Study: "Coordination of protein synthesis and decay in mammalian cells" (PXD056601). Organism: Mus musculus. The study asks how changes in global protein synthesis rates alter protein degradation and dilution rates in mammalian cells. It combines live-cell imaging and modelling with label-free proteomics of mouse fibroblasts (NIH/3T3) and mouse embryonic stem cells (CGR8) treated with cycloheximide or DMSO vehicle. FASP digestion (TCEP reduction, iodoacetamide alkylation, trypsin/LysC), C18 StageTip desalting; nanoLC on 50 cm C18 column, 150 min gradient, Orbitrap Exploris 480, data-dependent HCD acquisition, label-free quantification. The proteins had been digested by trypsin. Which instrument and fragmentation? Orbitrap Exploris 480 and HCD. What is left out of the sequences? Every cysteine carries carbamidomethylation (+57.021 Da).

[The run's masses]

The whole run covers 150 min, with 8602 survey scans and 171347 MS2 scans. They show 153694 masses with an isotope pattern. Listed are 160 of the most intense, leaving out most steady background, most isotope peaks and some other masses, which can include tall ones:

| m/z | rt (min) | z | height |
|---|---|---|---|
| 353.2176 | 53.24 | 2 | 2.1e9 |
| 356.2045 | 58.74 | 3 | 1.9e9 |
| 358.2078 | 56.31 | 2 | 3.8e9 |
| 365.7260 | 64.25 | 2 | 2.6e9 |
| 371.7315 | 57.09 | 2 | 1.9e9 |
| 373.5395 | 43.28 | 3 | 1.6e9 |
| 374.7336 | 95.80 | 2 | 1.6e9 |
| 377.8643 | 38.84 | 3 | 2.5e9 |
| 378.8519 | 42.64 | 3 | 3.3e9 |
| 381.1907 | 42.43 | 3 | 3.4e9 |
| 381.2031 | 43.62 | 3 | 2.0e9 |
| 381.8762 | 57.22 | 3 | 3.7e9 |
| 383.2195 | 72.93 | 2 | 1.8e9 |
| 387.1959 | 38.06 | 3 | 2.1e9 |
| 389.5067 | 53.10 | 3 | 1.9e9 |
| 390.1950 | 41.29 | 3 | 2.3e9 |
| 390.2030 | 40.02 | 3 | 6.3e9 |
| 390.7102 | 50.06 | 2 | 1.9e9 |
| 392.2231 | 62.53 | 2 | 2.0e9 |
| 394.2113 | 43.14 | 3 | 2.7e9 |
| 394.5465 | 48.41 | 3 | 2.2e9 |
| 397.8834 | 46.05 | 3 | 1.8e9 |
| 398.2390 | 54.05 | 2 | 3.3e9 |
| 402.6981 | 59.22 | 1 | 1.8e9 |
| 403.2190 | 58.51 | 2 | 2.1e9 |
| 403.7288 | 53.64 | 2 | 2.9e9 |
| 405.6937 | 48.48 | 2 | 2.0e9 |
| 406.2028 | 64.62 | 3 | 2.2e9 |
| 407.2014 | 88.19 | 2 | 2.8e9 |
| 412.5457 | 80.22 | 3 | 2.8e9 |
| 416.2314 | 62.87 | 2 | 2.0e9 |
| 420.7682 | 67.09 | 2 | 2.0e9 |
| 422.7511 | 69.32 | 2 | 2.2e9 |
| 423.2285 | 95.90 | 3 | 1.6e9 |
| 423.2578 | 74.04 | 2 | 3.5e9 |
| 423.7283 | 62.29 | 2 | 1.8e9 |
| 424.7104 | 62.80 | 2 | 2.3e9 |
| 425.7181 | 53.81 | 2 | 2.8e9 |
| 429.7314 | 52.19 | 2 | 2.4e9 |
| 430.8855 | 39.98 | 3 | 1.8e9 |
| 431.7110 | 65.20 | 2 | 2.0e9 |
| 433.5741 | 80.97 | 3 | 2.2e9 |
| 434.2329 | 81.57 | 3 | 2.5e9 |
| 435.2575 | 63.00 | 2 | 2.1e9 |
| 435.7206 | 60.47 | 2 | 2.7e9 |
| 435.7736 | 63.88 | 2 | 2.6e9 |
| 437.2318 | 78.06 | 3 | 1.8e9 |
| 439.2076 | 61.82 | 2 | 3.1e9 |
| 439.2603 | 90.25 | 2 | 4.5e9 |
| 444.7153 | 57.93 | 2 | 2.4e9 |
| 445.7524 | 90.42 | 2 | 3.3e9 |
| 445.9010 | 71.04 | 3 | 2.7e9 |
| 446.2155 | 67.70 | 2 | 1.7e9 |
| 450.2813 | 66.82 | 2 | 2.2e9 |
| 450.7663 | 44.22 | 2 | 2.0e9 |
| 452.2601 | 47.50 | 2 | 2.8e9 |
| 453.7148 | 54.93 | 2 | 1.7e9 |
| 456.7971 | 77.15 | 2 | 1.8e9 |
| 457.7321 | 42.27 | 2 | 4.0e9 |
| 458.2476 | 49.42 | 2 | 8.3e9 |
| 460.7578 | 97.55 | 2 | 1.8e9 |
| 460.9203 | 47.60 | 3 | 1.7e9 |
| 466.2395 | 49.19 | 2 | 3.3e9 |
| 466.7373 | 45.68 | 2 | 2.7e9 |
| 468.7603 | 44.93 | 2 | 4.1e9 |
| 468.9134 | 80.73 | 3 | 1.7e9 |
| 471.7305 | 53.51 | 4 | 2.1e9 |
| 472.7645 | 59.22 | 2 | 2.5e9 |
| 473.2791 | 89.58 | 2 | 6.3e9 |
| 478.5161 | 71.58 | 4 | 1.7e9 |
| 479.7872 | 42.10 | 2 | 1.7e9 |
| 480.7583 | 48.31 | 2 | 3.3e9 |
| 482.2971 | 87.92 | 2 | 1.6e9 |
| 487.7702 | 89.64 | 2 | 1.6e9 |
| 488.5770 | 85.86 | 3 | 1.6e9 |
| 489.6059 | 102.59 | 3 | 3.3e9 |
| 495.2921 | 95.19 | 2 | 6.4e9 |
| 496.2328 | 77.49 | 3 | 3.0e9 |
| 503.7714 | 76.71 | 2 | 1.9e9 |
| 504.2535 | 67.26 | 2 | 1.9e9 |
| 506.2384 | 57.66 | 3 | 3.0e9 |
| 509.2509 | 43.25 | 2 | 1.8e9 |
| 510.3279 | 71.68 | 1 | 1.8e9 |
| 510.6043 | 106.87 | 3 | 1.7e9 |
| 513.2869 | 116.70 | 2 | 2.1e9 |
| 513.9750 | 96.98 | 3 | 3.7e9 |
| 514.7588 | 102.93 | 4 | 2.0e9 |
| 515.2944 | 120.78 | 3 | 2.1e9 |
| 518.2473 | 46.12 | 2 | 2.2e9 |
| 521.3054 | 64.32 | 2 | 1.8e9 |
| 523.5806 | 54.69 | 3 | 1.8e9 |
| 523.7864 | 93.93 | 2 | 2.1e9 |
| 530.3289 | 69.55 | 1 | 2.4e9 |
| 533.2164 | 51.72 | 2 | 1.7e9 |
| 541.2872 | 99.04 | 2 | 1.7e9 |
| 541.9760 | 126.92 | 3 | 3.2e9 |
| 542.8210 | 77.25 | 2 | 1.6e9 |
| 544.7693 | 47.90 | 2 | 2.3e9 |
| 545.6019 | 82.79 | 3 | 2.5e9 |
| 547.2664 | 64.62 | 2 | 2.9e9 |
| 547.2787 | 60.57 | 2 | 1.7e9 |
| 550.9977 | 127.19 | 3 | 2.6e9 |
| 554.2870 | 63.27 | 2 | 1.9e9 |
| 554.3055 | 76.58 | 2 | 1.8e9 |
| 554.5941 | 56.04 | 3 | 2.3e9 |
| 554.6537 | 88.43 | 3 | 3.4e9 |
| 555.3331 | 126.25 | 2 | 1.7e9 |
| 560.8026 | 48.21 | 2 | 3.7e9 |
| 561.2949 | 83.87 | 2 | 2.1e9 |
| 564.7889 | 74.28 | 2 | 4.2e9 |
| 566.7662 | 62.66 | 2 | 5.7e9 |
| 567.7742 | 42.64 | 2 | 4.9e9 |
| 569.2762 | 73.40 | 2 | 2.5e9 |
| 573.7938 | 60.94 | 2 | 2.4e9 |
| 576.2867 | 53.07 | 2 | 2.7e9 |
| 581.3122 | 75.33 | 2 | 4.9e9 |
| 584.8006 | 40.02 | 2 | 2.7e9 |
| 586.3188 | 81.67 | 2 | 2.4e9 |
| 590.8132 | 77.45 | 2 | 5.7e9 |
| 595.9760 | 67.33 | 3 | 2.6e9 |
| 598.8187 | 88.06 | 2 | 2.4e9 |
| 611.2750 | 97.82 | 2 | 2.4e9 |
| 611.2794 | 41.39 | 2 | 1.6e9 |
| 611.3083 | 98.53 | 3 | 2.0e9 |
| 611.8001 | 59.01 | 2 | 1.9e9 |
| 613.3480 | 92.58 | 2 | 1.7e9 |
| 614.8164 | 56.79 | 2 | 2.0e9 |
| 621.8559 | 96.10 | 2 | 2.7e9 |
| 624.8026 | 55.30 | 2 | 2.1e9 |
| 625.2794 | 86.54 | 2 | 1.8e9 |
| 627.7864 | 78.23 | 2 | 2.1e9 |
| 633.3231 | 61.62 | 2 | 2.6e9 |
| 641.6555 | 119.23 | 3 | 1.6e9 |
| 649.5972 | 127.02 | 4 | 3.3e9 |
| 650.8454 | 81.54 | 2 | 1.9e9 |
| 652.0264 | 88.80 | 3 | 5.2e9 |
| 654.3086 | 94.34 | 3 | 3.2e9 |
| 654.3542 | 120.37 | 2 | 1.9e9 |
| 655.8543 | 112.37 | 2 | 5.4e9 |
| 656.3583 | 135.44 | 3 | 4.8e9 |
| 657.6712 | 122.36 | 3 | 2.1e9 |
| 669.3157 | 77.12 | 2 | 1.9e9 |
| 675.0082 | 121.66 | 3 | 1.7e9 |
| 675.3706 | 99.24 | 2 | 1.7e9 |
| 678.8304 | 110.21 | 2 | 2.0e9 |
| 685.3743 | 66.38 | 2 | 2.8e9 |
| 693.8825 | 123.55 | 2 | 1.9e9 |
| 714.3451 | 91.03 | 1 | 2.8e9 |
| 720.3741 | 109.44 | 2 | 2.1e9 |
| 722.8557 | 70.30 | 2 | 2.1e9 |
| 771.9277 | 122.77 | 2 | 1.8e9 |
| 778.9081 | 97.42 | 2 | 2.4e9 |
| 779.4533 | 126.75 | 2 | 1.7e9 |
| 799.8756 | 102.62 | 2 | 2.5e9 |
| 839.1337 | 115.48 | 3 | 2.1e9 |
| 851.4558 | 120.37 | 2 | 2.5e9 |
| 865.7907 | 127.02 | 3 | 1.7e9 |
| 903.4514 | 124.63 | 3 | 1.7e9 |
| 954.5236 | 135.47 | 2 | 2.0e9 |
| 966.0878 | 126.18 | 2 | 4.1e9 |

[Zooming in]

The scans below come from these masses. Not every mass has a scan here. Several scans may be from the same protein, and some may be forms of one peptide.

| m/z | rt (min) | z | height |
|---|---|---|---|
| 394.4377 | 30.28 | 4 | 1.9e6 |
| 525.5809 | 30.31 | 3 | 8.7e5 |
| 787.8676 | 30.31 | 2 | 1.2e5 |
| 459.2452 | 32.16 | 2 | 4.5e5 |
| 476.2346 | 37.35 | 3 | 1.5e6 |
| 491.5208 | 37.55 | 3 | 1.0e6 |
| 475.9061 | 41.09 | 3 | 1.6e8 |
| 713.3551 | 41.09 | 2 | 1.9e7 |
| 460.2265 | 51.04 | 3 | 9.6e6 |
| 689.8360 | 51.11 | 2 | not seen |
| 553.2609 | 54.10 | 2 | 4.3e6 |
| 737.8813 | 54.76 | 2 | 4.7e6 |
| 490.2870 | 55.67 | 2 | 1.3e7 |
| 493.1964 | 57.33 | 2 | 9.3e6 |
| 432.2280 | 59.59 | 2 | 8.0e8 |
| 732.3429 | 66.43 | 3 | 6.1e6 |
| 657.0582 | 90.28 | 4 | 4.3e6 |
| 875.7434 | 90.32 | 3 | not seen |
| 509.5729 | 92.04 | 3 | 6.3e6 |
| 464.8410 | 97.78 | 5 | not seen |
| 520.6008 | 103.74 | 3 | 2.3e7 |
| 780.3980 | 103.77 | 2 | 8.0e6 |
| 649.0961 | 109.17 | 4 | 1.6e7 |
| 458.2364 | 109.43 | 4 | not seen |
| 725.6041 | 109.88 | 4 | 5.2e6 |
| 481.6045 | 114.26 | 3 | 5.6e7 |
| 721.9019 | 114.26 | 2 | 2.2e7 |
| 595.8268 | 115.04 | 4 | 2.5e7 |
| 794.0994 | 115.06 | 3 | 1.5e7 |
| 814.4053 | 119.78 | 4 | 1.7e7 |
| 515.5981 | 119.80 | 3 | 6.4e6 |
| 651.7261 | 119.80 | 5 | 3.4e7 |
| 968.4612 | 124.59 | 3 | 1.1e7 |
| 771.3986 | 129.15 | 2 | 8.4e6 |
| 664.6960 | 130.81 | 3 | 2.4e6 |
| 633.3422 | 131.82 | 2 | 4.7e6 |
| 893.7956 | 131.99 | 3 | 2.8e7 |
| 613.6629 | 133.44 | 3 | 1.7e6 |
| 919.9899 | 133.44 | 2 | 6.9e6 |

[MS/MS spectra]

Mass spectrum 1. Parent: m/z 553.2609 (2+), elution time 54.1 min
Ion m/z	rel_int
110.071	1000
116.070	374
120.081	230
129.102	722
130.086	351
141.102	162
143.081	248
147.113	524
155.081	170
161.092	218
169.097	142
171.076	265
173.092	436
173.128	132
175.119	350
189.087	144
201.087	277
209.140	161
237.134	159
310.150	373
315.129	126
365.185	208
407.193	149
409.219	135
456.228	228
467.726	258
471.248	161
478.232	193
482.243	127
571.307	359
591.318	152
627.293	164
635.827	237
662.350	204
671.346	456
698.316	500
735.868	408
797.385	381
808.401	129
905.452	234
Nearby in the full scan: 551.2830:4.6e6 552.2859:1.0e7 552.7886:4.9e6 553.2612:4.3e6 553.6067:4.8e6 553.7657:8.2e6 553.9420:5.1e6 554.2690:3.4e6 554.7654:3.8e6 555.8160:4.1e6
Labelled peaks: 147.113 [y1], 407.193 [y3], 478.232 [y4], 591.318 [y5], 662.350 [y6], 201.087 [b2], 315.129 [b3], 129.102 [y1-H2O], 130.086 [y1-NH3], 173.092 [a2]
Best hit: AENEALAMQ[Deamidated]K
Posterior probability: 98%
Other candidates: n/a
Protein: B-cell receptor-associated protein 31 (Bcap31, Q61335)

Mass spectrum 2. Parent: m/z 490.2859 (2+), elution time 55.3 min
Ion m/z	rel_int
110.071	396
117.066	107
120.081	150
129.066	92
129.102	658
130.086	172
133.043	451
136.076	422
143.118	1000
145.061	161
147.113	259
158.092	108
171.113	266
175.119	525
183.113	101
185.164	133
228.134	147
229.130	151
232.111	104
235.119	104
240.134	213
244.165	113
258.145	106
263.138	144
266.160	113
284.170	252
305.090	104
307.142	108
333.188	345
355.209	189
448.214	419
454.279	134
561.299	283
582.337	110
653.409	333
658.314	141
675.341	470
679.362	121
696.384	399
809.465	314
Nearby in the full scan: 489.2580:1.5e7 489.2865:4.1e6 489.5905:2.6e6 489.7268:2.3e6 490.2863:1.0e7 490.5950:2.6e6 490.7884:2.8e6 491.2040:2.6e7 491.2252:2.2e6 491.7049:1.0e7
Labelled peaks: 147.113 [y1], 284.170 [y2], 355.209 [y3], 454.279 [y4], 582.337 [y5], 696.384 [y6], 809.465 [y7], 171.113 [b2], 129.102 [y1-H2O], 130.086 [y1-NH3], 266.160 [y2-H2O], 143.118 [a2], 110.071 [imm(H)]
Best hit: GILNQVAHK
Posterior probability: 99%
Other candidates: n/a
Protein: Large ribosomal subunit protein uL16m (Mrpl16, Q99N93)

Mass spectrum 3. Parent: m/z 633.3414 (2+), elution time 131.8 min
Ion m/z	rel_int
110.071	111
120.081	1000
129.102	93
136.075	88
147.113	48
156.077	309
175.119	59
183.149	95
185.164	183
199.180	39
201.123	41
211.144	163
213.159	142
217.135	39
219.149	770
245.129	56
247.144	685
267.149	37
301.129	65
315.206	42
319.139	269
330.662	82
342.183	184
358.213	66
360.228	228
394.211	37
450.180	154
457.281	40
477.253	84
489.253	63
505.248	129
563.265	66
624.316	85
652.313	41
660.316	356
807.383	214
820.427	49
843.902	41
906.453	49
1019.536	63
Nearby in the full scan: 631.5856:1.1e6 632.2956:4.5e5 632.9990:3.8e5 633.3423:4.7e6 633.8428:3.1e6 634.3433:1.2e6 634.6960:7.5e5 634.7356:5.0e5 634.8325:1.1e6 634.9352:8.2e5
Labelled peaks: 156.077 [y1], 319.139 [y2], 450.180 [y3], 563.265 [y4], 660.316 [y5], 330.662 [y5^2], 807.383 [y6], 906.453 [y7], 1019.536 [y8], 247.144 [b2], 360.228 [b3], 301.129 [y2-H2O], 219.149 [a2], 183.149 [PL-CO internal], 185.164 [VL-CO internal], 211.144 [PL internal], 213.159 [VL internal], 217.135 [FP-CO internal], 245.129 [FP internal], 342.183 [PLM internal], 358.213 [FPL internal], 457.281 [LVFP internal], 489.253 [FPLM internal], 505.248 [PLMY internal], 110.071 [imm(H)], 120.081 [imm(F)], 136.075 [imm(Y)]
Best hit: FVLVFPLMYH
Posterior probability: 99%
Other candidates: n/a
Protein: Succinate dehydrogenase cytochrome b560 subunit, mitochondrial (Sdhc, Q9CZB0)

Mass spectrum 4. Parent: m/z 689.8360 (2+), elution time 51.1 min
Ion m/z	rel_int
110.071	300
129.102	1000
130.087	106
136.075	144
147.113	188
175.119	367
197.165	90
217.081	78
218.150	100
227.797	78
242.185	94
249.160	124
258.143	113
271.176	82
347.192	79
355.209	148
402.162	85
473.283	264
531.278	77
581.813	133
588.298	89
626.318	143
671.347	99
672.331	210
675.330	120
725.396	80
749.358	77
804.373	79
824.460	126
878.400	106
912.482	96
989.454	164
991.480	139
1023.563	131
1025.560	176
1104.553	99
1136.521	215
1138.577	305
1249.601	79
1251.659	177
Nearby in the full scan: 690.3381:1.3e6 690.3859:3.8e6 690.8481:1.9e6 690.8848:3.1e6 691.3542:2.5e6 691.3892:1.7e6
Labelled peaks: 175.119 [y1], 749.358 [y5], 878.400 [y6], 991.480 [y7], 110.071 [imm(H)]
Best hit: NSSVLENHHWR
Posterior probability: 90%
Other candidates: n/a
Protein: High affinity 3',5'-cyclic-AMP phosphodiesterase 7A (Pde7a, P70453)
Likely co-fragmented peptide: KLDAQVQELHAK, 2+, precursor 690.39. Ions: 147.113 [y1], 218.150 [y2], 242.185 [b2], 355.209 [y3], 725.396 [y6], 824.460 [y7], 912.482 [b8], 1023.563 [y9], 1025.560 [b9]

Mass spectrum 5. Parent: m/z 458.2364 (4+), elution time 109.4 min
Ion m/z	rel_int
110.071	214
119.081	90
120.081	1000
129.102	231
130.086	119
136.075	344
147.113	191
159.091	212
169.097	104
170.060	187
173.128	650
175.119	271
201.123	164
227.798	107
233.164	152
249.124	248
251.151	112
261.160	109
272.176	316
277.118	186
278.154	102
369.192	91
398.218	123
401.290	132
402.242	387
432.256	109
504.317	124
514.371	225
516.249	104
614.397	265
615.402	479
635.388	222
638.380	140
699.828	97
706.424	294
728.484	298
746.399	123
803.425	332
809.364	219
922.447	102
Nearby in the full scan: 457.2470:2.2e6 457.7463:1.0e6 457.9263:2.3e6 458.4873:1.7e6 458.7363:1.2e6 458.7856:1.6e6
Labelled peaks: 175.119 [y1], 432.256 [y3], 809.364 [y6], 922.447 [y7], 201.123 [b2], 638.380 [b6-H2O], 173.128 [a2], 110.071 [imm(H)]
Best hit: SILTQIDHIMMDKER
Posterior probability: 90%
Other candidates: n/a
Protein: Protein AATF (Aatf, Q9JKX4)

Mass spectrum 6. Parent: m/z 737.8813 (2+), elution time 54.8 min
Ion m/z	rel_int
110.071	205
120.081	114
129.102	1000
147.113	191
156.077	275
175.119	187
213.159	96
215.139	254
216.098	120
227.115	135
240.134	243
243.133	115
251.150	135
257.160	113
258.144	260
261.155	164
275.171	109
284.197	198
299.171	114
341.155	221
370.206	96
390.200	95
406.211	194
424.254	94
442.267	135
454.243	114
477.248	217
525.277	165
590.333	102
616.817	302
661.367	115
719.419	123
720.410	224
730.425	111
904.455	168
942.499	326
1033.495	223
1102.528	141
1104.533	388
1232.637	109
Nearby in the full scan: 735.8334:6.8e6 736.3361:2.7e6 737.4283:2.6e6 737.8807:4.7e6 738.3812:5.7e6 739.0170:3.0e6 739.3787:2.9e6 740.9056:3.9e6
Labelled peaks: 147.113 [y1], 275.171 [y2], 406.211 [y3], 477.248 [y4], 590.333 [y5], 661.367 [y6], 904.455 [y8], 1033.495 [y9], 1104.533 [y10], 1232.637 [y11], 616.817 [y11^2], 243.133 [b2], 442.267 [b4], 129.102 [y1-H2O], 257.160 [y2-H2O], 258.144 [y2-NH3], 424.254 [b4-H2O], 215.139 [a2]
Best hit: LEKAENEALAMQK
Posterior probability: 99%
Other candidates: n/a
Protein: B-cell receptor-associated protein 31 (Bcap31, Q61335)

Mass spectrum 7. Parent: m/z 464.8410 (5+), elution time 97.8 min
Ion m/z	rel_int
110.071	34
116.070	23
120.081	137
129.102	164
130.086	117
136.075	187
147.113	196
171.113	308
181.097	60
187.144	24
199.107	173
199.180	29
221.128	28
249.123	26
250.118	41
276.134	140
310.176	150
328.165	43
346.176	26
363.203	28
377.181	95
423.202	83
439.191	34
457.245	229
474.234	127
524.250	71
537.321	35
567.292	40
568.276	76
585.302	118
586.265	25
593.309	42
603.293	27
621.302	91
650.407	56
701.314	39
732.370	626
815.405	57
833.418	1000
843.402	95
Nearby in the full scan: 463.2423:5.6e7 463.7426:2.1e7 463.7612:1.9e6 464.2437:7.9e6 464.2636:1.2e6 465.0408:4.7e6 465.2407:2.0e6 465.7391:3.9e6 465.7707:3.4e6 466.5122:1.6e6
Labelled peaks: none made
Best hit: not identified

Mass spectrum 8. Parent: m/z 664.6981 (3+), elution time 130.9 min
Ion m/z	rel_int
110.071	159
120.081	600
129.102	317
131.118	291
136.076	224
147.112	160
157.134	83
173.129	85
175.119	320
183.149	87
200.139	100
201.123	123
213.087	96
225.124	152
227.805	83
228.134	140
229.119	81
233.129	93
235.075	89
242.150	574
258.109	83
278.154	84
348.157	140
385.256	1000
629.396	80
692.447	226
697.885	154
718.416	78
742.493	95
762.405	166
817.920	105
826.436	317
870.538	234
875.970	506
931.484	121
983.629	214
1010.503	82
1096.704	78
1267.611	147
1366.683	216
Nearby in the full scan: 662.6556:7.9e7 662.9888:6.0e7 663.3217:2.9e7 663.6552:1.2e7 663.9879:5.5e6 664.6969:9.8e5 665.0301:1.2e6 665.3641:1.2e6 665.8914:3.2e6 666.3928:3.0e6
Labelled peaks: 175.119 [y1], 385.256 [y3], 697.885 [y11^2], 762.405 [y12^2], 826.436 [y13^2], 875.970 [y14^2], 242.150 [b2], 817.920 [y13-NH3^2], 931.484 [y15-NH3^2], 225.124 [b2-NH3], 173.129 [LS-CO internal], 200.139 [QV-CO internal], 201.123 [LS internal], 213.087 [DP internal], 228.134 [QV internal], 258.109 [QE internal], 120.081 [imm(F)]
Best hit: LQVQEFMLSFLRDPLR
Posterior probability: 90%
Other candidates: n/a
Protein: 1-phosphatidylinositol 4,5-bisphosphate phosphodiesterase gamma-1 (Plcg1, Q62077)

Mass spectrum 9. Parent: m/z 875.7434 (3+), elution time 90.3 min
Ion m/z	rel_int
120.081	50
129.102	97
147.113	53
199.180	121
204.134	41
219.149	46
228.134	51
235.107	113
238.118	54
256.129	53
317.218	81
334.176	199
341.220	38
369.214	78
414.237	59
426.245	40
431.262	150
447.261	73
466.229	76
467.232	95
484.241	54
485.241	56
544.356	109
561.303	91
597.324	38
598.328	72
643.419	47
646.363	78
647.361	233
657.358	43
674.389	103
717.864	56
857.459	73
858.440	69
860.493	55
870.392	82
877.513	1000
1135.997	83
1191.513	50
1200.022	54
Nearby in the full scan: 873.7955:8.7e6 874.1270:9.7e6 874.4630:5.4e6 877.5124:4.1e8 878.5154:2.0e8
Labelled peaks: 147.113 [y1], 1135.997 [y18^2], 1200.022 [y19^2], 129.102 [y1-H2O], 1191.513 [y19-NH3^2], 199.180 [a2]
Best hit: LLQAETERLEGWCCQMDKETK
Posterior probability: 60%
Other candidates: n/a
Protein: Disks large-associated protein 4 (Dlgap4, B1AZP2), if the peptide is right

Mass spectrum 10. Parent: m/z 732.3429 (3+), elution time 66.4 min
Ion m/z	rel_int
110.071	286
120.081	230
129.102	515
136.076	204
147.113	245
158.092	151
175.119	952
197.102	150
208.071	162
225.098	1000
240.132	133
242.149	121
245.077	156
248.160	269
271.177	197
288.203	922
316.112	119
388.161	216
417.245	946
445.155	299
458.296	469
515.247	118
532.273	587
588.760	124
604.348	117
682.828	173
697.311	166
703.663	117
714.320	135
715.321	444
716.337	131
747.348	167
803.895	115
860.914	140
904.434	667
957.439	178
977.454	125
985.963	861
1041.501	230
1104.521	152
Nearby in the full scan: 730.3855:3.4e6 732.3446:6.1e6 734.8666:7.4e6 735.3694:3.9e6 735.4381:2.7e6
Labelled peaks: 175.119 [y1], 682.828 [y11^2], 747.348 [y12^2], 803.895 [y13^2], 860.914 [y14^2], 904.434 [y15^2], 985.963 [y16^2], 225.098 [b2], 388.161 [b3], 158.092 [y1-NH3], 977.454 [y16-NH3^2], 197.102 [a2], 110.071 [imm(H)], 120.081 [imm(F)], 136.076 [imm(Y)]
Best hit: SHYSNIEANESEEVRQFR
Posterior probability: 90%
Other candidates: n/a
Protein: Calpain small subunit 1 (Capns1, O88456)

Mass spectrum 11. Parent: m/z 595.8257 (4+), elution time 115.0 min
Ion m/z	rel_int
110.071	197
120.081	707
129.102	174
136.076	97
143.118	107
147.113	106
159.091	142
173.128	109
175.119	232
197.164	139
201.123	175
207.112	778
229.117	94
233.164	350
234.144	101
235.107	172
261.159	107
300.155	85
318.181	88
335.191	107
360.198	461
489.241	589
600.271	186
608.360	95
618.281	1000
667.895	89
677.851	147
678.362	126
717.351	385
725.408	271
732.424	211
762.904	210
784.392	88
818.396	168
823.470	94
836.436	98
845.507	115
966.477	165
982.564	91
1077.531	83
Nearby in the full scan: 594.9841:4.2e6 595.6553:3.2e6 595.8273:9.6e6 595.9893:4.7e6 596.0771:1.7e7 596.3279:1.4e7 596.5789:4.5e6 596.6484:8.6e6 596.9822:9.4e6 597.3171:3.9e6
Labelled peaks: 175.119 [y1], 360.198 [y3], 489.241 [y4], 618.281 [y5], 717.351 [y6], 818.396 [y7], 235.107 [b2], 784.392 [b7], 667.895 [b12^2], 725.408 [b13^2], 600.271 [y5-H2O], 823.470 [b15-H2O^2], 207.112 [a2], 173.128 [TV-CO internal], 201.123 [TV internal], 229.117 [DL internal], 300.155 [GEL internal], 110.071 [imm(H)], 120.081 [imm(F)]
Best hit: SFGELLHKPLLVDLTVEEGQR
Posterior probability: 99%
Other candidates: n/a
Protein: Mitogen-activated protein kinase kinase kinase kinase 4 (Map4k4, P97820)

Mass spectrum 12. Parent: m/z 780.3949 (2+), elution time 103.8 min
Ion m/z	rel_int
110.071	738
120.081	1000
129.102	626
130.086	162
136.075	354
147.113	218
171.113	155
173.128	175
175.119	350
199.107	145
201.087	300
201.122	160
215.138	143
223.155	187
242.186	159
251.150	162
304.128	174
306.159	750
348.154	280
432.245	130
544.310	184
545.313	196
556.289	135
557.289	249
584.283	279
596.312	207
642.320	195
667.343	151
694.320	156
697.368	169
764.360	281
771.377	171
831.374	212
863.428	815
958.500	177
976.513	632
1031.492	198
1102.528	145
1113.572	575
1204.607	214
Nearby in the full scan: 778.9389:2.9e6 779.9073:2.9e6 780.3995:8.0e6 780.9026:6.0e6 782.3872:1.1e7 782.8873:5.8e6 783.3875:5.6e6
Labelled peaks: 175.119 [y1], 306.159 [y2], 764.360 [y6], 863.428 [y7], 976.513 [y8], 1113.572 [y9], 557.289 [y9^2], 201.087 [b2], 348.154 [b3], 584.283 [b5], 697.368 [b6], 958.500 [y8-H2O], 556.289 [a5], 173.128 [VT-CO internal], 201.122 [VT internal], 215.138 [TL internal], 223.155 [HI-CO internal], 251.150 [HI internal], 110.071 [imm(H)], 120.081 [imm(F)]
Best hit: EAFVHIVTLEDMR
Posterior probability: 99%
Other candidates: n/a
Protein: RNA-binding protein 12 (Rbm12, Q8R4X3)

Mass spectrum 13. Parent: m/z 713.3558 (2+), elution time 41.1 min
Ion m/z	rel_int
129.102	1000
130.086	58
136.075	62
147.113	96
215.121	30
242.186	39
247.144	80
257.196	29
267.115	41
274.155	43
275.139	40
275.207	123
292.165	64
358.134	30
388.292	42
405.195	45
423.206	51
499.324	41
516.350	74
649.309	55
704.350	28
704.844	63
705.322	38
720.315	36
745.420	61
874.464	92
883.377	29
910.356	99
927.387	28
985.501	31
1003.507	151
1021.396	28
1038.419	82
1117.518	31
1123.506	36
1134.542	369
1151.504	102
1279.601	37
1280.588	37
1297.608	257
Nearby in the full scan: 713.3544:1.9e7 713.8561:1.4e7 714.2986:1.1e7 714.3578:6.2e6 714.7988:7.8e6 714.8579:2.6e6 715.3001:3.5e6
Labelled peaks: 147.113 [y1], 275.207 [y2], 388.292 [y3], 516.350 [y4], 745.420 [y6], 874.464 [y7], 1003.507 [y8], 1134.542 [y9], 1297.608 [y10], 649.309 [y10^2], 292.165 [b2], 423.206 [b3], 910.356 [b7], 1038.419 [b8], 1151.504 [b9], 1279.601 [b10], 129.102 [y1-H2O], 130.086 [y1-NH3], 257.196 [y2-H2O], 499.324 [y4-NH3], 985.501 [y8-H2O], 1117.518 [y9-NH3], 1280.588 [y10-NH3], 274.155 [b2-H2O], 275.139 [b2-NH3], 405.195 [b3-H2O], 1021.396 [b8-NH3], 1123.506 [a9], 704.350 [prec-H2O^2], 704.844 [prec-NH3^2], 242.186 [LK internal], 358.134 [NDQ internal], 136.075 [imm(Y)]
Best hit: KYMEENDQLKK
Posterior probability: 99%
Other candidates: n/a
Protein: B-cell receptor-associated protein 31 (Bcap31, Q61335)

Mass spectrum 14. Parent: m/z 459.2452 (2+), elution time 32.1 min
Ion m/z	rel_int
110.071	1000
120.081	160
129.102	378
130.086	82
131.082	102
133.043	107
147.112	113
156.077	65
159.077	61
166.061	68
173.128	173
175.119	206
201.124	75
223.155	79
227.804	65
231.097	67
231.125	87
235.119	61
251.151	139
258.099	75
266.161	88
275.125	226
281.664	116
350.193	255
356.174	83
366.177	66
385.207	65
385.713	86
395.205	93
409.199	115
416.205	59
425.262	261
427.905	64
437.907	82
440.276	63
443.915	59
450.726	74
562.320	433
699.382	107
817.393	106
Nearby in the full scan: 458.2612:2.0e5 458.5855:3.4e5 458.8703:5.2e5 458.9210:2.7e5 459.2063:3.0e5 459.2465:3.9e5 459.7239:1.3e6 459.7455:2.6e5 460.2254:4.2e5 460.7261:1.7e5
Labelled peaks: 175.119 [y1], 425.262 [y3], 562.320 [y4], 281.664 [y4^2], 699.382 [y5], 350.193 [y5^2], 385.713 [y6^2], 356.174 [b3], 223.155 [HL-CO internal], 251.151 [HL internal], 275.125 [HH internal], 110.071 [imm(H)], 120.081 [imm(F)]
Best hit: FAHHHLR
Posterior probability: 95%
Other candidates: n/a
Protein: Mitogen-activated protein kinase kinase kinase kinase 4 (Map4k4, P97820)

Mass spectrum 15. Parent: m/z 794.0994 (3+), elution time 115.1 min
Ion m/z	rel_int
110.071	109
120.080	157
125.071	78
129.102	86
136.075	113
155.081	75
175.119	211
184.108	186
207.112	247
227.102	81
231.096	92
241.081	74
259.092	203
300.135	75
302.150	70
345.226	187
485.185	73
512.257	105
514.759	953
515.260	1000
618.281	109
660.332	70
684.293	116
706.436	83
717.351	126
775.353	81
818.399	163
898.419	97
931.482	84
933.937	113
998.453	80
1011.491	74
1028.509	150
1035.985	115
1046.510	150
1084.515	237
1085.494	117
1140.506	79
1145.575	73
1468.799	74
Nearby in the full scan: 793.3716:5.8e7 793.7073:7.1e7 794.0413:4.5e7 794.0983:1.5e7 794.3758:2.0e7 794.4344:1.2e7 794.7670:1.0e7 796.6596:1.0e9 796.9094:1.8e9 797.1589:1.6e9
The same neutral mass as scan 11, at another charge and at about the same time. Recurring here: scan 11's y1, y5, y6 and y7.
Labelled peaks: 175.119 [y1], 618.281 [y5], 717.351 [y6], 818.399 [y7], 931.482 [y8], 1046.510 [y9], 1145.575 [y10], 1468.799 [y13], 207.112 [a2], 231.096 [EE-CO internal], 241.081 [EE-H2O internal], 259.092 [EE internal], 110.071 [imm(H)], 120.080 [imm(F)]
Best hit: SFGELLHKPLLVDLTVEEGQR
Posterior probability: 90%
Other candidates: n/a
Protein: Mitogen-activated protein kinase kinase kinase kinase 4 (Map4k4, P97820)
Likely co-fragmented peptide: NPPGFAFVEFEDPRDAEDAVR, 3+, precursor 793.37. Ions: 345.226 [y3], 660.332 [y6], 775.353 [y7], 1028.509 [y9]

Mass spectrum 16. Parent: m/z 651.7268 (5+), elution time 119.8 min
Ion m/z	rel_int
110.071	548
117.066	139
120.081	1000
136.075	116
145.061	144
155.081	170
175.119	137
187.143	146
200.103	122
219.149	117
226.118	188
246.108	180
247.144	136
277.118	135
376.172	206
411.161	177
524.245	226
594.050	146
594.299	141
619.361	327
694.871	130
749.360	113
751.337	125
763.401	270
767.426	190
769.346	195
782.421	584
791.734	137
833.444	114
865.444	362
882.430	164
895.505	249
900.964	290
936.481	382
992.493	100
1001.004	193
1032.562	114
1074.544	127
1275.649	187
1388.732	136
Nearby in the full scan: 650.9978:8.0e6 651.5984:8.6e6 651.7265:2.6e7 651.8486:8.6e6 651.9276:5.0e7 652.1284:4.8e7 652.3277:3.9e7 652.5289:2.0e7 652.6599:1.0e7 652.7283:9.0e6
Labelled peaks: 175.119 [y1], 619.361 [y5], 782.421 [y6], 895.505 [y7], 1032.562 [y8], 1275.649 [y10], 1388.732 [y11], 694.871 [y11^2], 763.401 [y12^2], 865.444 [y14^2], 900.964 [y15^2], 936.481 [y16^2], 1001.004 [y17^2], 1074.544 [y18^2], 791.734 [y21^3], 145.061 [b2], 246.108 [b3], 769.346 [b8], 882.430 [b9], 992.493 [y17-NH3^2], 751.337 [b8-H2O], 376.172 [b8-H2O^2], 117.066 [a2], 155.081 [PG internal], 200.103 [AAG internal], 226.118 [PGA internal], 277.118 [FE internal], 411.161 [GSHE internal], 110.071 [imm(H)], 120.081 [imm(F)], 136.075 [imm(Y)]
Best hit: SGTIGSHELPGAFEAAGFHLNEHLYSMIIR
Posterior probability: 99%
Other candidates: n/a
Protein: Calpain small subunit 1 (Capns1, O88456)

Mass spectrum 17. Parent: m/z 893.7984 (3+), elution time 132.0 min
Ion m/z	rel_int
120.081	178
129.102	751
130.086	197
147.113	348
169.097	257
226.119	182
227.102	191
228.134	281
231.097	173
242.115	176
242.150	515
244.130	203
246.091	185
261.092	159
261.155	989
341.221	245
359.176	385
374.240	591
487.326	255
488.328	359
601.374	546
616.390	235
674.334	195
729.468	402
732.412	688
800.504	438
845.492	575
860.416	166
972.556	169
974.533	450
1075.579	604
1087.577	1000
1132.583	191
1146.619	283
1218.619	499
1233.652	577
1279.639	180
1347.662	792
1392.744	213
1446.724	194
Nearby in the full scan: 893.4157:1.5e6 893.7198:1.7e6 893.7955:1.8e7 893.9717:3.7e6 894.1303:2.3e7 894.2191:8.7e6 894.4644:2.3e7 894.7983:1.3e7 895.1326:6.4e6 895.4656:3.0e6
Labelled peaks: 147.113 [y1], 261.155 [y2], 374.240 [y3], 487.326 [y4], 601.374 [y5], 732.412 [y6], 845.492 [y7], 974.533 [y8], 1075.579 [y9], 1146.619 [y10], 1233.652 [y11], 488.328 [b4], 729.468 [b6], 800.504 [b7], 972.556 [b9], 1087.577 [b10], 1218.619 [b11], 1347.662 [b12], 674.334 [b12^2], 1446.724 [b13], 129.102 [y1-H2O], 130.086 [y1-NH3], 244.130 [y2-NH3], 228.134 [VQ internal], 231.097 [TE internal], 242.150 [QL internal], 246.091 [MN internal], 261.092 [ME internal], 341.221 [VQL internal], 359.176 [LMN internal], 120.081 [imm(F)]
Best hit: KLFVQLAGDDMEVSATELMNILNK
Posterior probability: 99%
Other candidates: n/a
Protein: Calpain small subunit 1 (Capns1, O88456)

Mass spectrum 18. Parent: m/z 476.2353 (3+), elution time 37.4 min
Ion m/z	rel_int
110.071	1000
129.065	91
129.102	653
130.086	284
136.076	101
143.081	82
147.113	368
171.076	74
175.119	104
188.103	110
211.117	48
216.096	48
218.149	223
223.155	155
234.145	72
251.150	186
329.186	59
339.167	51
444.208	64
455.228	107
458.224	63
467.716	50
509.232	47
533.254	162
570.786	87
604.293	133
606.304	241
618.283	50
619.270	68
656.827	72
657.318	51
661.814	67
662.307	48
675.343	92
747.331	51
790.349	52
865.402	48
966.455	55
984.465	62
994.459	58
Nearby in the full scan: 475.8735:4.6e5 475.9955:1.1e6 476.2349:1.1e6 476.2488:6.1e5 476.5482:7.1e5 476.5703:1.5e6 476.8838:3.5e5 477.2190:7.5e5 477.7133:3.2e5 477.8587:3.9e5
Labelled peaks: 147.113 [y1], 218.149 [y2], 533.254 [y5], 604.293 [y6], 790.349 [y8], 444.208 [y9^2], 984.465 [y10], 570.786 [y11^2], 606.304 [y12^2], 656.827 [y13^2], 216.096 [b2], 129.102 [y1-H2O], 130.086 [y1-NH3], 329.186 [y3-H2O], 458.224 [y4-H2O], 966.455 [y10-H2O], 339.167 [b7-NH3^2], 467.716 [b10-NH3^2], 188.103 [a2], 129.065 [AG internal], 509.232 [PPGEAG internal]
Best hit: NTARPPGEAGEEAK
Posterior probability: 99%
Other candidates: n/a
Protein: Hdc homolog, cell cycle regulator (Heca, Q3V1N5)

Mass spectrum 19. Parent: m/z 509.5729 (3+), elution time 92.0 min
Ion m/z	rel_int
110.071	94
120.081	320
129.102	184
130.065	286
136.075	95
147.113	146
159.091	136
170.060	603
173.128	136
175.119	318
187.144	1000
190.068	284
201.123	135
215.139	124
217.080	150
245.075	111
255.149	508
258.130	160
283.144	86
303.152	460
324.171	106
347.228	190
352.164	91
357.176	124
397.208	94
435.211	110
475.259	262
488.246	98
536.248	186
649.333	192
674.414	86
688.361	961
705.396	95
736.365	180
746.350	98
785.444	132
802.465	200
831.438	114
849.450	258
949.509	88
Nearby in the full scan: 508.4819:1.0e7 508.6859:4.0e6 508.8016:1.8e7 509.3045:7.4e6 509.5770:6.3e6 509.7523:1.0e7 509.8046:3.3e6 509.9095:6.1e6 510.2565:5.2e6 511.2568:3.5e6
Labelled peaks: 175.119 [y1], 949.509 [y8], 475.259 [y8^2], 245.075 [b2], 688.361 [y6-NH3], 217.080 [a2], 488.246 [PFDK internal], 120.081 [imm(F)]
Best hit: DEAFDPFDKSSLR
Posterior probability: 90%
Other candidates: n/a
Protein: 1-phosphatidylinositol 4,5-bisphosphate phosphodiesterase gamma-1 (Plcg1, Q62077)

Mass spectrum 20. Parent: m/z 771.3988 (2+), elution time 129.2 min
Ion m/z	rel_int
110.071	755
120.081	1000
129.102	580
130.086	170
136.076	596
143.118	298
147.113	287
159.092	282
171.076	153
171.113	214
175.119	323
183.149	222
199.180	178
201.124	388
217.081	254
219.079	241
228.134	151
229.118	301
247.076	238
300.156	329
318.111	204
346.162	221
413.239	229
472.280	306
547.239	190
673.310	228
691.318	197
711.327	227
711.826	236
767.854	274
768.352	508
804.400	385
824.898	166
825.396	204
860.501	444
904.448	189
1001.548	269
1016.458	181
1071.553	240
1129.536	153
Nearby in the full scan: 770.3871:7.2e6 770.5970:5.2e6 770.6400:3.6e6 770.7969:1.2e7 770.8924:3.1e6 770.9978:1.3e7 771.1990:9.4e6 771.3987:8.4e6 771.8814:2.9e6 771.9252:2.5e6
Labelled peaks: none made
Best hit: none found

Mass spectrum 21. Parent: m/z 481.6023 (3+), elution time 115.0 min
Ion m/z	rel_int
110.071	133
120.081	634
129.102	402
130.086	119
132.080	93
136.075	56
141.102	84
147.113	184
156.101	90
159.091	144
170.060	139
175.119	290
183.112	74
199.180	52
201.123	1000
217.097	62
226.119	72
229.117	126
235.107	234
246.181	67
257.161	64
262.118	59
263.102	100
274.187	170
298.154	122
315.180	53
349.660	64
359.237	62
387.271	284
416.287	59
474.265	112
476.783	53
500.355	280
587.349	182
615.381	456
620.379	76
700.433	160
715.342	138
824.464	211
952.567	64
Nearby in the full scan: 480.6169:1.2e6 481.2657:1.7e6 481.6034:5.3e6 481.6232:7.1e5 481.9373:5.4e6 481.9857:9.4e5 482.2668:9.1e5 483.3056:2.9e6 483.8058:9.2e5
Labelled peaks: 175.119 [y1], 274.187 [y2], 387.271 [y3], 500.355 [y4], 615.381 [y5], 315.180 [b2], 715.342 [b6], 257.161 [y2-NH3], 298.154 [b2-NH3], 349.660 [b6-NH3^2], 159.091 [imm(W)]
Best hit: WKLGDDIDLIVR
Posterior probability: 99%
Other candidates: n/a
Protein: Eukaryotic translation initiation factor 3 subunit D (Eif3d, O70194)

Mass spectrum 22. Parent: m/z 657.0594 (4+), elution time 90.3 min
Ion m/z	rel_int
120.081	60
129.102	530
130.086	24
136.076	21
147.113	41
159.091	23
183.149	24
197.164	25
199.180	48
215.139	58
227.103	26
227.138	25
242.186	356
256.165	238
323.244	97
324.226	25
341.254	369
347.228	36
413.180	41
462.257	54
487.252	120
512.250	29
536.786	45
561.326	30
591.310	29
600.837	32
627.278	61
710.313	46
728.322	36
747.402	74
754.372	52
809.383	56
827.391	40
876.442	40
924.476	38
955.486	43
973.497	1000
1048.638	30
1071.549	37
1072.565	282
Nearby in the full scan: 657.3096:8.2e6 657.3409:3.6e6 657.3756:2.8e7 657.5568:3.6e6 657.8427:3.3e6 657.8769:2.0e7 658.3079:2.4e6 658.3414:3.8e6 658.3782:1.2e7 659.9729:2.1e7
Labelled peaks: 147.113 [y1], 129.102 [y1-H2O], 130.086 [y1-NH3], 924.476 [b8-NH3], 462.257 [b8-H2O^2], 199.180 [a2], 159.091 [imm(W)]
Best hit: LLQAETERLEGWCCQMDKETK
Posterior probability: 60%
Other candidates: n/a
Protein: Disks large-associated protein 4 (Dlgap4, B1AZP2), if the peptide is right
Likely co-fragmented peptide: LKVPEWVDTVK, 2+, precursor 657.38. Ions: 242.186 [b2], 341.254 [b3], 347.228 [y3], 561.326 [y5], 747.402 [y6], 876.442 [y7], 973.497 [y8], 1072.565 [y9]

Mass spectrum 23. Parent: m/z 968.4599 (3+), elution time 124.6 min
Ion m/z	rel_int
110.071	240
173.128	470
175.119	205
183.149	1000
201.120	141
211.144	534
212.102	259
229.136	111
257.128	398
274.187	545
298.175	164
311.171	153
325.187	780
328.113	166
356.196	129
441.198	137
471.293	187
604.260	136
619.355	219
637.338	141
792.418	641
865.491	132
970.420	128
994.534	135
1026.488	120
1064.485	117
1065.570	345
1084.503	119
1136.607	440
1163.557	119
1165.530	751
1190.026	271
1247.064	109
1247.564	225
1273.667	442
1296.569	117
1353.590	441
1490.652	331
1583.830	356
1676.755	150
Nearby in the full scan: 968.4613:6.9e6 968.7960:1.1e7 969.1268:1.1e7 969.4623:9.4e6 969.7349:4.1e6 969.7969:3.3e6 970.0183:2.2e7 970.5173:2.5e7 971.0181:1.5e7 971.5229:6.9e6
Labelled peaks: 175.119 [y1], 274.187 [y2], 1165.530 [y10], 1296.569 [y11], 1353.590 [y12], 1490.652 [y13], 1676.755 [y15], 1026.488 [y18^2], 1190.026 [y21^2], 1247.064 [y22^2], 201.120 [b2], 298.175 [b3], 173.128 [a2], 325.187 [PIN internal], 328.113 [PDD internal], 441.198 [PDDL internal], 604.260 [PDDLY internal], 110.071 [imm(H)], 1247.564 [y22^2+i]
Best hit: SLPINPDDLYVSVHGMPFSAMENDVR
Posterior probability: 90%
Other candidates: n/a
Protein: RNA-binding protein 12 (Rbm12, Q8R4X3)

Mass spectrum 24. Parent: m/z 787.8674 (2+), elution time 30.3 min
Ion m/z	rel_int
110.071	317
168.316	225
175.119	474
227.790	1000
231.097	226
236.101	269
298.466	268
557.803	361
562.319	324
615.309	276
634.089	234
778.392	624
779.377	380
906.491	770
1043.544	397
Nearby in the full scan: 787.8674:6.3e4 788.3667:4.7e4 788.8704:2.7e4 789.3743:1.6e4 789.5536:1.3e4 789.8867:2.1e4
Labelled peaks: 175.119 [y1], 562.319 [y4], 778.392 [y6], 906.491 [y7], 1043.544 [y8], 557.803 [y9^2], 615.309 [y10^2], 231.097 [b2], 110.071 [imm(H)]
Best hit: TEDDAHKSEHLHR
Posterior probability: 99%
Other candidates: n/a
Protein: RNA-binding protein 12 (Rbm12, Q8R4X3)

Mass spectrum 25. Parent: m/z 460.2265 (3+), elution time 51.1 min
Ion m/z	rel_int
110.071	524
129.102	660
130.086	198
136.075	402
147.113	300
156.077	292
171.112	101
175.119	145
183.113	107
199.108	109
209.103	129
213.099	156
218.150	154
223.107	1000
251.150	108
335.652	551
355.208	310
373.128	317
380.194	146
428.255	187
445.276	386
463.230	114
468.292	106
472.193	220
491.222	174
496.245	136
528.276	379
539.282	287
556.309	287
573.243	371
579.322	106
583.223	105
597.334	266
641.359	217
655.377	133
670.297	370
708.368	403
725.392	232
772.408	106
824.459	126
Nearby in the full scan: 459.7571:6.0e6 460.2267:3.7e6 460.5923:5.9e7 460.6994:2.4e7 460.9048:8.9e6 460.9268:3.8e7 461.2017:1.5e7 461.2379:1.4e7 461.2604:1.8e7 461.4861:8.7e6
Labelled peaks: 175.119 [y1], 496.245 [y7^2], 110.071 [imm(H)]
Best hit: NSSVLENHHWR
Posterior probability: 55%
Other candidates: GAAGGADPPTQPDPK (10%)
Different peptides fit this precursor.
Protein: High affinity 3',5'-cyclic-AMP phosphodiesterase 7A (Pde7a, P70453), if the peptide is right
Likely co-fragmented peptide: KLDAQVQELHAK, 3+, precursor 460.59. Ions: 147.113 [y1], 218.150 [y2], 355.208 [y3], 468.292 [y4], 556.309 [b5], 597.334 [y5], 655.377 [b6], 725.392 [y6], 824.459 [y7]

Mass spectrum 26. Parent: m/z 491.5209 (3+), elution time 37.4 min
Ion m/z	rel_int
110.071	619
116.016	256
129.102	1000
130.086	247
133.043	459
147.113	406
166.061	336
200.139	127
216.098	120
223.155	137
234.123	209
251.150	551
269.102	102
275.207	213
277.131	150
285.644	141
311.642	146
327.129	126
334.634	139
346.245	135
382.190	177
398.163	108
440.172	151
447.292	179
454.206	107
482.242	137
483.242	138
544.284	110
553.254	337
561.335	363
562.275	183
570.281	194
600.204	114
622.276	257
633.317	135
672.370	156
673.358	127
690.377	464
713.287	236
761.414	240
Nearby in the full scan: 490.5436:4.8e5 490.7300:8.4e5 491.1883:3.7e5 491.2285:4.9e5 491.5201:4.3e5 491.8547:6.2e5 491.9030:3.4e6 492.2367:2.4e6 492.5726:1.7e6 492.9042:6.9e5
Labelled peaks: none made
Best hit: none found
Some peaks fit a peptide that may have been co-isolated: IHMGNCAENTAKK, 3+, precursor 491.90. Ions: 147.113 [y1], 251.150 [b2], 275.207 [y2], 346.245 [y3], 382.190 [b3], 447.292 [y4], 553.254 [b5], 561.335 [y5], 690.377 [y6], 713.287 [b6], 761.414 [y7]

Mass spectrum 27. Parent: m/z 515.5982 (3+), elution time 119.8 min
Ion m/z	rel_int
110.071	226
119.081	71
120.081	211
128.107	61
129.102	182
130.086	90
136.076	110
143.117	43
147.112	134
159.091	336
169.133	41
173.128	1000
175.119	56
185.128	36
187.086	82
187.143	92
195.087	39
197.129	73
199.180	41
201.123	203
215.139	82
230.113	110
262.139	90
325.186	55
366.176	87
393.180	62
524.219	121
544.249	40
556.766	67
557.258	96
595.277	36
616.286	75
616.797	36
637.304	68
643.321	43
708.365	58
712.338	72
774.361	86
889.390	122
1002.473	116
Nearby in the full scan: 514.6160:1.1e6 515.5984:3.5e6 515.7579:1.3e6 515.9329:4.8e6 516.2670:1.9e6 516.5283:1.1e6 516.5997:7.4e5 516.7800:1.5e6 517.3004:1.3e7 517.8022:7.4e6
Relative to scan 5, the neutral mass is about 285.14 Da lighter. The peaks in common include that scan's b2. Moved by the same mass: scan 5's y3 to 147.112 (y1 here), y6 to 524.219 (y4 here), y7 to 637.304 (y5 here).
Labelled peaks: 147.112 [y1], 262.139 [y2], 393.180 [y3], 524.219 [y4], 637.304 [y5], 774.361 [y6], 889.390 [y7], 1002.473 [y8], 616.286 [y10^2], 201.123 [b2], 129.102 [y1-H2O], 130.086 [y1-NH3], 556.766 [y9-H2O^2], 557.258 [y9-NH3^2], 173.128 [a2], 187.143 [LT-CO internal], 197.129 [LT-H2O internal], 215.139 [LT internal], 230.113 [TQ internal], 366.176 [IDH internal], 110.071 [imm(H)]
Best hit: SILTQIDHIMMDK
Posterior probability: 99%
Other candidates: n/a
Protein: Protein AATF (Aatf, Q9JKX4)

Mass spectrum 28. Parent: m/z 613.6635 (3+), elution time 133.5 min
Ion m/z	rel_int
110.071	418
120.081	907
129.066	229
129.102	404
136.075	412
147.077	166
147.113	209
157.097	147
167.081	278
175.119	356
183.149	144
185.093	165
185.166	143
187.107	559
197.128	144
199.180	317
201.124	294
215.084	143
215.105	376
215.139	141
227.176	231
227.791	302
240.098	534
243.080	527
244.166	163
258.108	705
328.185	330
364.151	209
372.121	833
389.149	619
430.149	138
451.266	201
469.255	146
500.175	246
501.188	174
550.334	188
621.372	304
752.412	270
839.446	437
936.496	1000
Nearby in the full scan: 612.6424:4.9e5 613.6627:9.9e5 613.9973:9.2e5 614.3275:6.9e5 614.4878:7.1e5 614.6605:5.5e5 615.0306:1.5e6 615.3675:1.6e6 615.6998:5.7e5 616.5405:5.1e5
Labelled peaks: 175.119 [y1], 451.266 [y3], 550.334 [y4], 621.372 [y5], 752.412 [y6], 839.446 [y7], 936.496 [y8], 215.105 [b2], 328.185 [b3], 187.107 [a2], 364.151 [TDF internal], 120.081 [imm(F)], 136.075 [imm(Y)]
Best hit: DVLLTDFVPSMAVYIR
Posterior probability: 99%
Other candidates: n/a
Protein: Dehydrogenase/reductase SDR family member 7B (Dhrs7b, Q99J47)

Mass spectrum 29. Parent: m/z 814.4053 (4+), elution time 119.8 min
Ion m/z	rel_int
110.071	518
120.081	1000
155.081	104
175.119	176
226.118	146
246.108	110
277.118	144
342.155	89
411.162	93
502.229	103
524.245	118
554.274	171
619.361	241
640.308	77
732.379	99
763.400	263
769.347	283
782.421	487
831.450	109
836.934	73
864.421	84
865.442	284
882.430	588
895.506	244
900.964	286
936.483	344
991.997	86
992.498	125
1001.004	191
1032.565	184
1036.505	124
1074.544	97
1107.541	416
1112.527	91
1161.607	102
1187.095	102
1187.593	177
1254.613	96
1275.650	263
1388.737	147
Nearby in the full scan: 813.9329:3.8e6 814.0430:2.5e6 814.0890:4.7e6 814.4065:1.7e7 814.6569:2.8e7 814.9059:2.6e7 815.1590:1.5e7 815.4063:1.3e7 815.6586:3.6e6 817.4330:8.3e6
Same neutral mass as scan 16, at another charge and at about the same time. Shared peaks include scan 16's y10, y11, y12^2, y14^2, y15^2, y16^2, y17^2 and y18^2.
Labelled peaks: 175.119 [y1], 619.361 [y5], 782.421 [y6], 895.506 [y7], 1032.565 [y8], 1161.607 [y9], 1275.650 [y10], 1388.737 [y11], 763.400 [y12^2], 836.934 [y13^2], 865.442 [y14^2], 900.964 [y15^2], 936.483 [y16^2], 1001.004 [y17^2], 1074.544 [y18^2], 1187.095 [y21^2], 246.108 [b3], 640.308 [b7], 769.347 [b8], 882.430 [b9], 1036.505 [b11], 1107.541 [b12], 554.274 [b12^2], 1254.613 [b13], 991.997 [y17-H2O^2], 992.498 [y17-NH3^2], 864.421 [b9-H2O], 155.081 [PG internal], 226.118 [PGA internal], 277.118 [FE internal], 342.155 [GFH internal], 411.162 [GSHE internal], 502.229 [PGAFE internal], 110.071 [imm(H)], 120.081 [imm(F)], 1187.593 [y21^2+i]
Best hit: SGTIGSHELPGAFEAAGFHLNEHLYSMIIR
Posterior probability: 99%
Other candidates: n/a
Protein: Calpain small subunit 1 (Capns1, O88456)

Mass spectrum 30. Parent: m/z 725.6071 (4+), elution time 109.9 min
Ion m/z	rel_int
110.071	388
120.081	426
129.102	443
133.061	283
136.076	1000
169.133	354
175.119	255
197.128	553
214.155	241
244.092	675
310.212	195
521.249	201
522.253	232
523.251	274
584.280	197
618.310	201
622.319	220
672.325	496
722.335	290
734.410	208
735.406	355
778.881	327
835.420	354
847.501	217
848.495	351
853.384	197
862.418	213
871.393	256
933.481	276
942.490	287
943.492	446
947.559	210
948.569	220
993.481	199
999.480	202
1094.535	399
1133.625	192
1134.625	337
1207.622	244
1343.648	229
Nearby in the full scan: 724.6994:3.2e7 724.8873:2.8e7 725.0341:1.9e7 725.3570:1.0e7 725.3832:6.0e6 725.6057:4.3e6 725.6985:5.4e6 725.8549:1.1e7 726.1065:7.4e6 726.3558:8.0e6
Labelled peaks: 175.119 [y1], 862.418 [y7], 999.480 [y8], 722.335 [y12^2], 778.881 [y13^2], 835.420 [y14^2], 933.481 [y16^2], 584.280 [b5], 871.393 [b8], 1343.648 [b12], 853.384 [b8-H2O], 169.133 [PV-CO internal], 197.128 [PV internal], 310.212 [PVI internal], 110.071 [imm(H)], 120.081 [imm(F)], 136.076 [imm(Y)]
Best hit: EHAFVASEYPVILSIEDHCSIAQQR
Posterior probability: 90%
Other candidates: n/a
Protein: 1-phosphatidylinositol 4,5-bisphosphate phosphodiesterase gamma-1 (Plcg1, Q62077)

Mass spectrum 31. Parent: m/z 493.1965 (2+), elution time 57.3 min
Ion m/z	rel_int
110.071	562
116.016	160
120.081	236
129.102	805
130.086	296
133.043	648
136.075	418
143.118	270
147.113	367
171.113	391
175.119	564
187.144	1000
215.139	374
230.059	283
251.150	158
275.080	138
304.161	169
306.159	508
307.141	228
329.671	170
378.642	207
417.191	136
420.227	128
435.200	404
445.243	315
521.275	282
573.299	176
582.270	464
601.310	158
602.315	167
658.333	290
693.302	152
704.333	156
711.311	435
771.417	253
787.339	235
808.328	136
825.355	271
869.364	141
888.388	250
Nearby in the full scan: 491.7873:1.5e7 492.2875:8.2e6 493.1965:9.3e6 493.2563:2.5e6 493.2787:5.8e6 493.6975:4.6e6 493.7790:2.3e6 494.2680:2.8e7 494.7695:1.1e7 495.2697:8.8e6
Labelled peaks: 175.119 [y1], 306.159 [y2], 435.200 [y3], 582.270 [y4], 711.311 [y5], 825.355 [y6], 275.080 [b2], 417.191 [y3-H2O], 693.302 [y5-H2O], 808.328 [y6-NH3], 133.043 [a1], 120.081 [imm(F)]
Best hit: CNEFEMR
Posterior probability: 99%
Other candidates: n/a
Protein: 1-phosphatidylinositol 4,5-bisphosphate phosphodiesterase gamma-1 (Plcg1, Q62077)
Likely co-fragmented peptide: TLLHTLCK, 2+, precursor 493.28. Ions: 147.113 [y1], 215.139 [b2], 307.141 [y2], 420.227 [y3], 521.275 [y4], 658.333 [y5], 771.417 [y6]

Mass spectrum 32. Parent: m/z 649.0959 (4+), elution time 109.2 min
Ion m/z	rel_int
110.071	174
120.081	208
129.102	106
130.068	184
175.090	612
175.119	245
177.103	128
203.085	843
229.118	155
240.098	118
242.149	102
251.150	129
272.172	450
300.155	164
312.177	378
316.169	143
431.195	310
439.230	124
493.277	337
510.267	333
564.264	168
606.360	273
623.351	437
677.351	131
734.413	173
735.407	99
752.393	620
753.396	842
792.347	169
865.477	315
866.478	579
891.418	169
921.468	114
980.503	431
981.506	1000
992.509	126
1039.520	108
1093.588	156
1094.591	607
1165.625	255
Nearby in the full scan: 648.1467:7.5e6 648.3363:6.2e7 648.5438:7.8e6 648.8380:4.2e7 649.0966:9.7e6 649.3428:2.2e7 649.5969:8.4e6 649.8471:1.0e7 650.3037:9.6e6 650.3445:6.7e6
Labelled peaks: 175.119 [y1], 312.177 [y2], 564.264 [y4], 677.351 [y5], 921.468 [y7], 992.509 [y8], 251.150 [b2], 493.277 [b4], 606.360 [b5], 734.413 [b6], 110.071 [imm(H)]
Best hit: HLEILQQQLLQEQAMLLHDHR
Posterior probability: 99%
Other candidates: n/a
Protein: Mitogen-activated protein kinase kinase kinase kinase 4 (Map4k4, P97820)
Likely co-fragmented peptide: MALDIEIATYR, 2+, precursor 648.34. Ions: 203.085 [b2], 316.169 [b3], 431.195 [b4], 439.230 [y3], 510.267 [y4], 623.351 [y5], 752.393 [y6], 865.477 [y7], 980.503 [y8], 1093.588 [y9]

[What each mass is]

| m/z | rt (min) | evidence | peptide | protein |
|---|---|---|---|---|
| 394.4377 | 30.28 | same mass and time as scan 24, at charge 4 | TEDDAHKSEHLHR | Rbm12 |
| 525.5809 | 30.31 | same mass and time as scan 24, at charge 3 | TEDDAHKSEHLHR | Rbm12 |
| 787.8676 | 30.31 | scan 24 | TEDDAHKSEHLHR | Rbm12 |
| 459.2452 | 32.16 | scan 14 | FAHHHLR | Map4k4 |
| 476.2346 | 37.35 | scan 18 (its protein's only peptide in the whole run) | NTARPPGEAGEEAK | Heca (rests on one peptide) |
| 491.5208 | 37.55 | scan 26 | unlabelled | - |
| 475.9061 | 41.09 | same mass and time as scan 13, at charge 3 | KYMEENDQLKK | Bcap31 |
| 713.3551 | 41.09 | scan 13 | KYMEENDQLKK | Bcap31 |
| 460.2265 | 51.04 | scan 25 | NSSVLENHHWR (uncertain) | Pde7a, if the peptide is right |
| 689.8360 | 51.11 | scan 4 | NSSVLENHHWR | Pde7a |
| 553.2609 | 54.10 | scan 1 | AENEALAMQ[Deamidated]K | Bcap31 |
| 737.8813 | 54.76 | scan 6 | LEKAENEALAMQK | Bcap31 |
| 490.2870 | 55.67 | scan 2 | GILNQVAHK | Mrpl16 |
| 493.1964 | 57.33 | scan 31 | CNEFEMR | Plcg1 |
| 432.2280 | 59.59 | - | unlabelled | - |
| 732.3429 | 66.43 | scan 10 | SHYSNIEANESEEVRQFR | Capns1 |
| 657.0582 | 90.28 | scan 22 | LLQAETERLEGWCCQMDKETK (uncertain) | Dlgap4, if the peptide is right |
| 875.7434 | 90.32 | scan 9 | LLQAETERLEGWCCQMDKETK (uncertain) | Dlgap4, if the peptide is right |
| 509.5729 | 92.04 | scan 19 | DEAFDPFDKSSLR | Plcg1 |
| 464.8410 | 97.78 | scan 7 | unlabelled | - |
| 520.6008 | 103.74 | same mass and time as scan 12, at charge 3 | EAFVHIVTLEDMR | Rbm12 |
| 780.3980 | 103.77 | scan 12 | EAFVHIVTLEDMR | Rbm12 |
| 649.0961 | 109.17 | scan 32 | HLEILQQQLLQEQAMLLHDHR | Map4k4 |
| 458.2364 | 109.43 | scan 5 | SILTQIDHIMMDKER | Aatf |
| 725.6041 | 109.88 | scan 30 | EHAFVASEYPVILSIEDHCSIAQQR | Plcg1 |
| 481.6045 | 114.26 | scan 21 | WKLGDDIDLIVR | Eif3d |
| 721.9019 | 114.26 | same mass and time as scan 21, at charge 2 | WKLGDDIDLIVR | Eif3d |
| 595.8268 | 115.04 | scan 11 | SFGELLHKPLLVDLTVEEGQR | Map4k4 |
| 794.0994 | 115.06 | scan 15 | SFGELLHKPLLVDLTVEEGQR | Map4k4 |
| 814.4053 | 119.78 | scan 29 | SGTIGSHELPGAFEAAGFHLNEHLYSMIIR | Capns1 |
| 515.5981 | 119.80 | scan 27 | SILTQIDHIMMDK | Aatf |
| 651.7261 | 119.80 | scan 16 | SGTIGSHELPGAFEAAGFHLNEHLYSMIIR | Capns1 |
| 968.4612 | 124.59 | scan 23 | SLPINPDDLYVSVHGMPFSAMENDVR | Rbm12 |
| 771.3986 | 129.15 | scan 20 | unlabelled | - |
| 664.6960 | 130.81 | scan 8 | LQVQEFMLSFLRDPLR | Plcg1 |
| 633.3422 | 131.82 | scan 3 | FVLVFPLMYH | Sdhc |
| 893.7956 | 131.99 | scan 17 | KLFVQLAGDDMEVSATELMNILNK | Capns1 |
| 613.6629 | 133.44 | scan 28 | DVLLTDFVPSMAVYIR | Dhrs7b |
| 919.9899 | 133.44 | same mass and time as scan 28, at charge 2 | DVLLTDFVPSMAVYIR | Dhrs7b |

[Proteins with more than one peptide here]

- Scans 1, 6 and 13: 3 peptides of B-cell receptor-associated protein 31 (Bcap31, Q61335). These scans cover residues 149-159 and 201-213 of its 245 residues.
- Scans 5 and 27: 2 peptides of Protein AATF (Aatf, Q9JKX4). These scans cover residues 357-371 of its 526 residues.
- Scans 8, 19, 30 and 31: 4 peptides of 1-phosphatidylinositol 4,5-bisphosphate phosphodiesterase gamma-1 (Plcg1, Q62077). These scans cover residues 271-286, 399-423, 646-652 and 1071-1083 of its 1302 residues.
- Scans 10, 16, 17 and 29: 3 peptides of Calpain small subunit 1 (Capns1, O88456). These scans cover residues 85-126 and 186-215 of its 268 residues.
- Scans 11, 14, 15 and 32: 3 peptides of Mitogen-activated protein kinase kinase kinase kinase 4 (Map4k4, P97820). These scans cover residues 477-497, 564-570 and 1057-1077 of its 1233 residues.
- Scans 12, 23 and 24: 3 peptides of RNA-binding protein 12 (Rbm12, Q8R4X3). These scans cover residues 296-321, 594-606 and 613-625 of its 992 residues.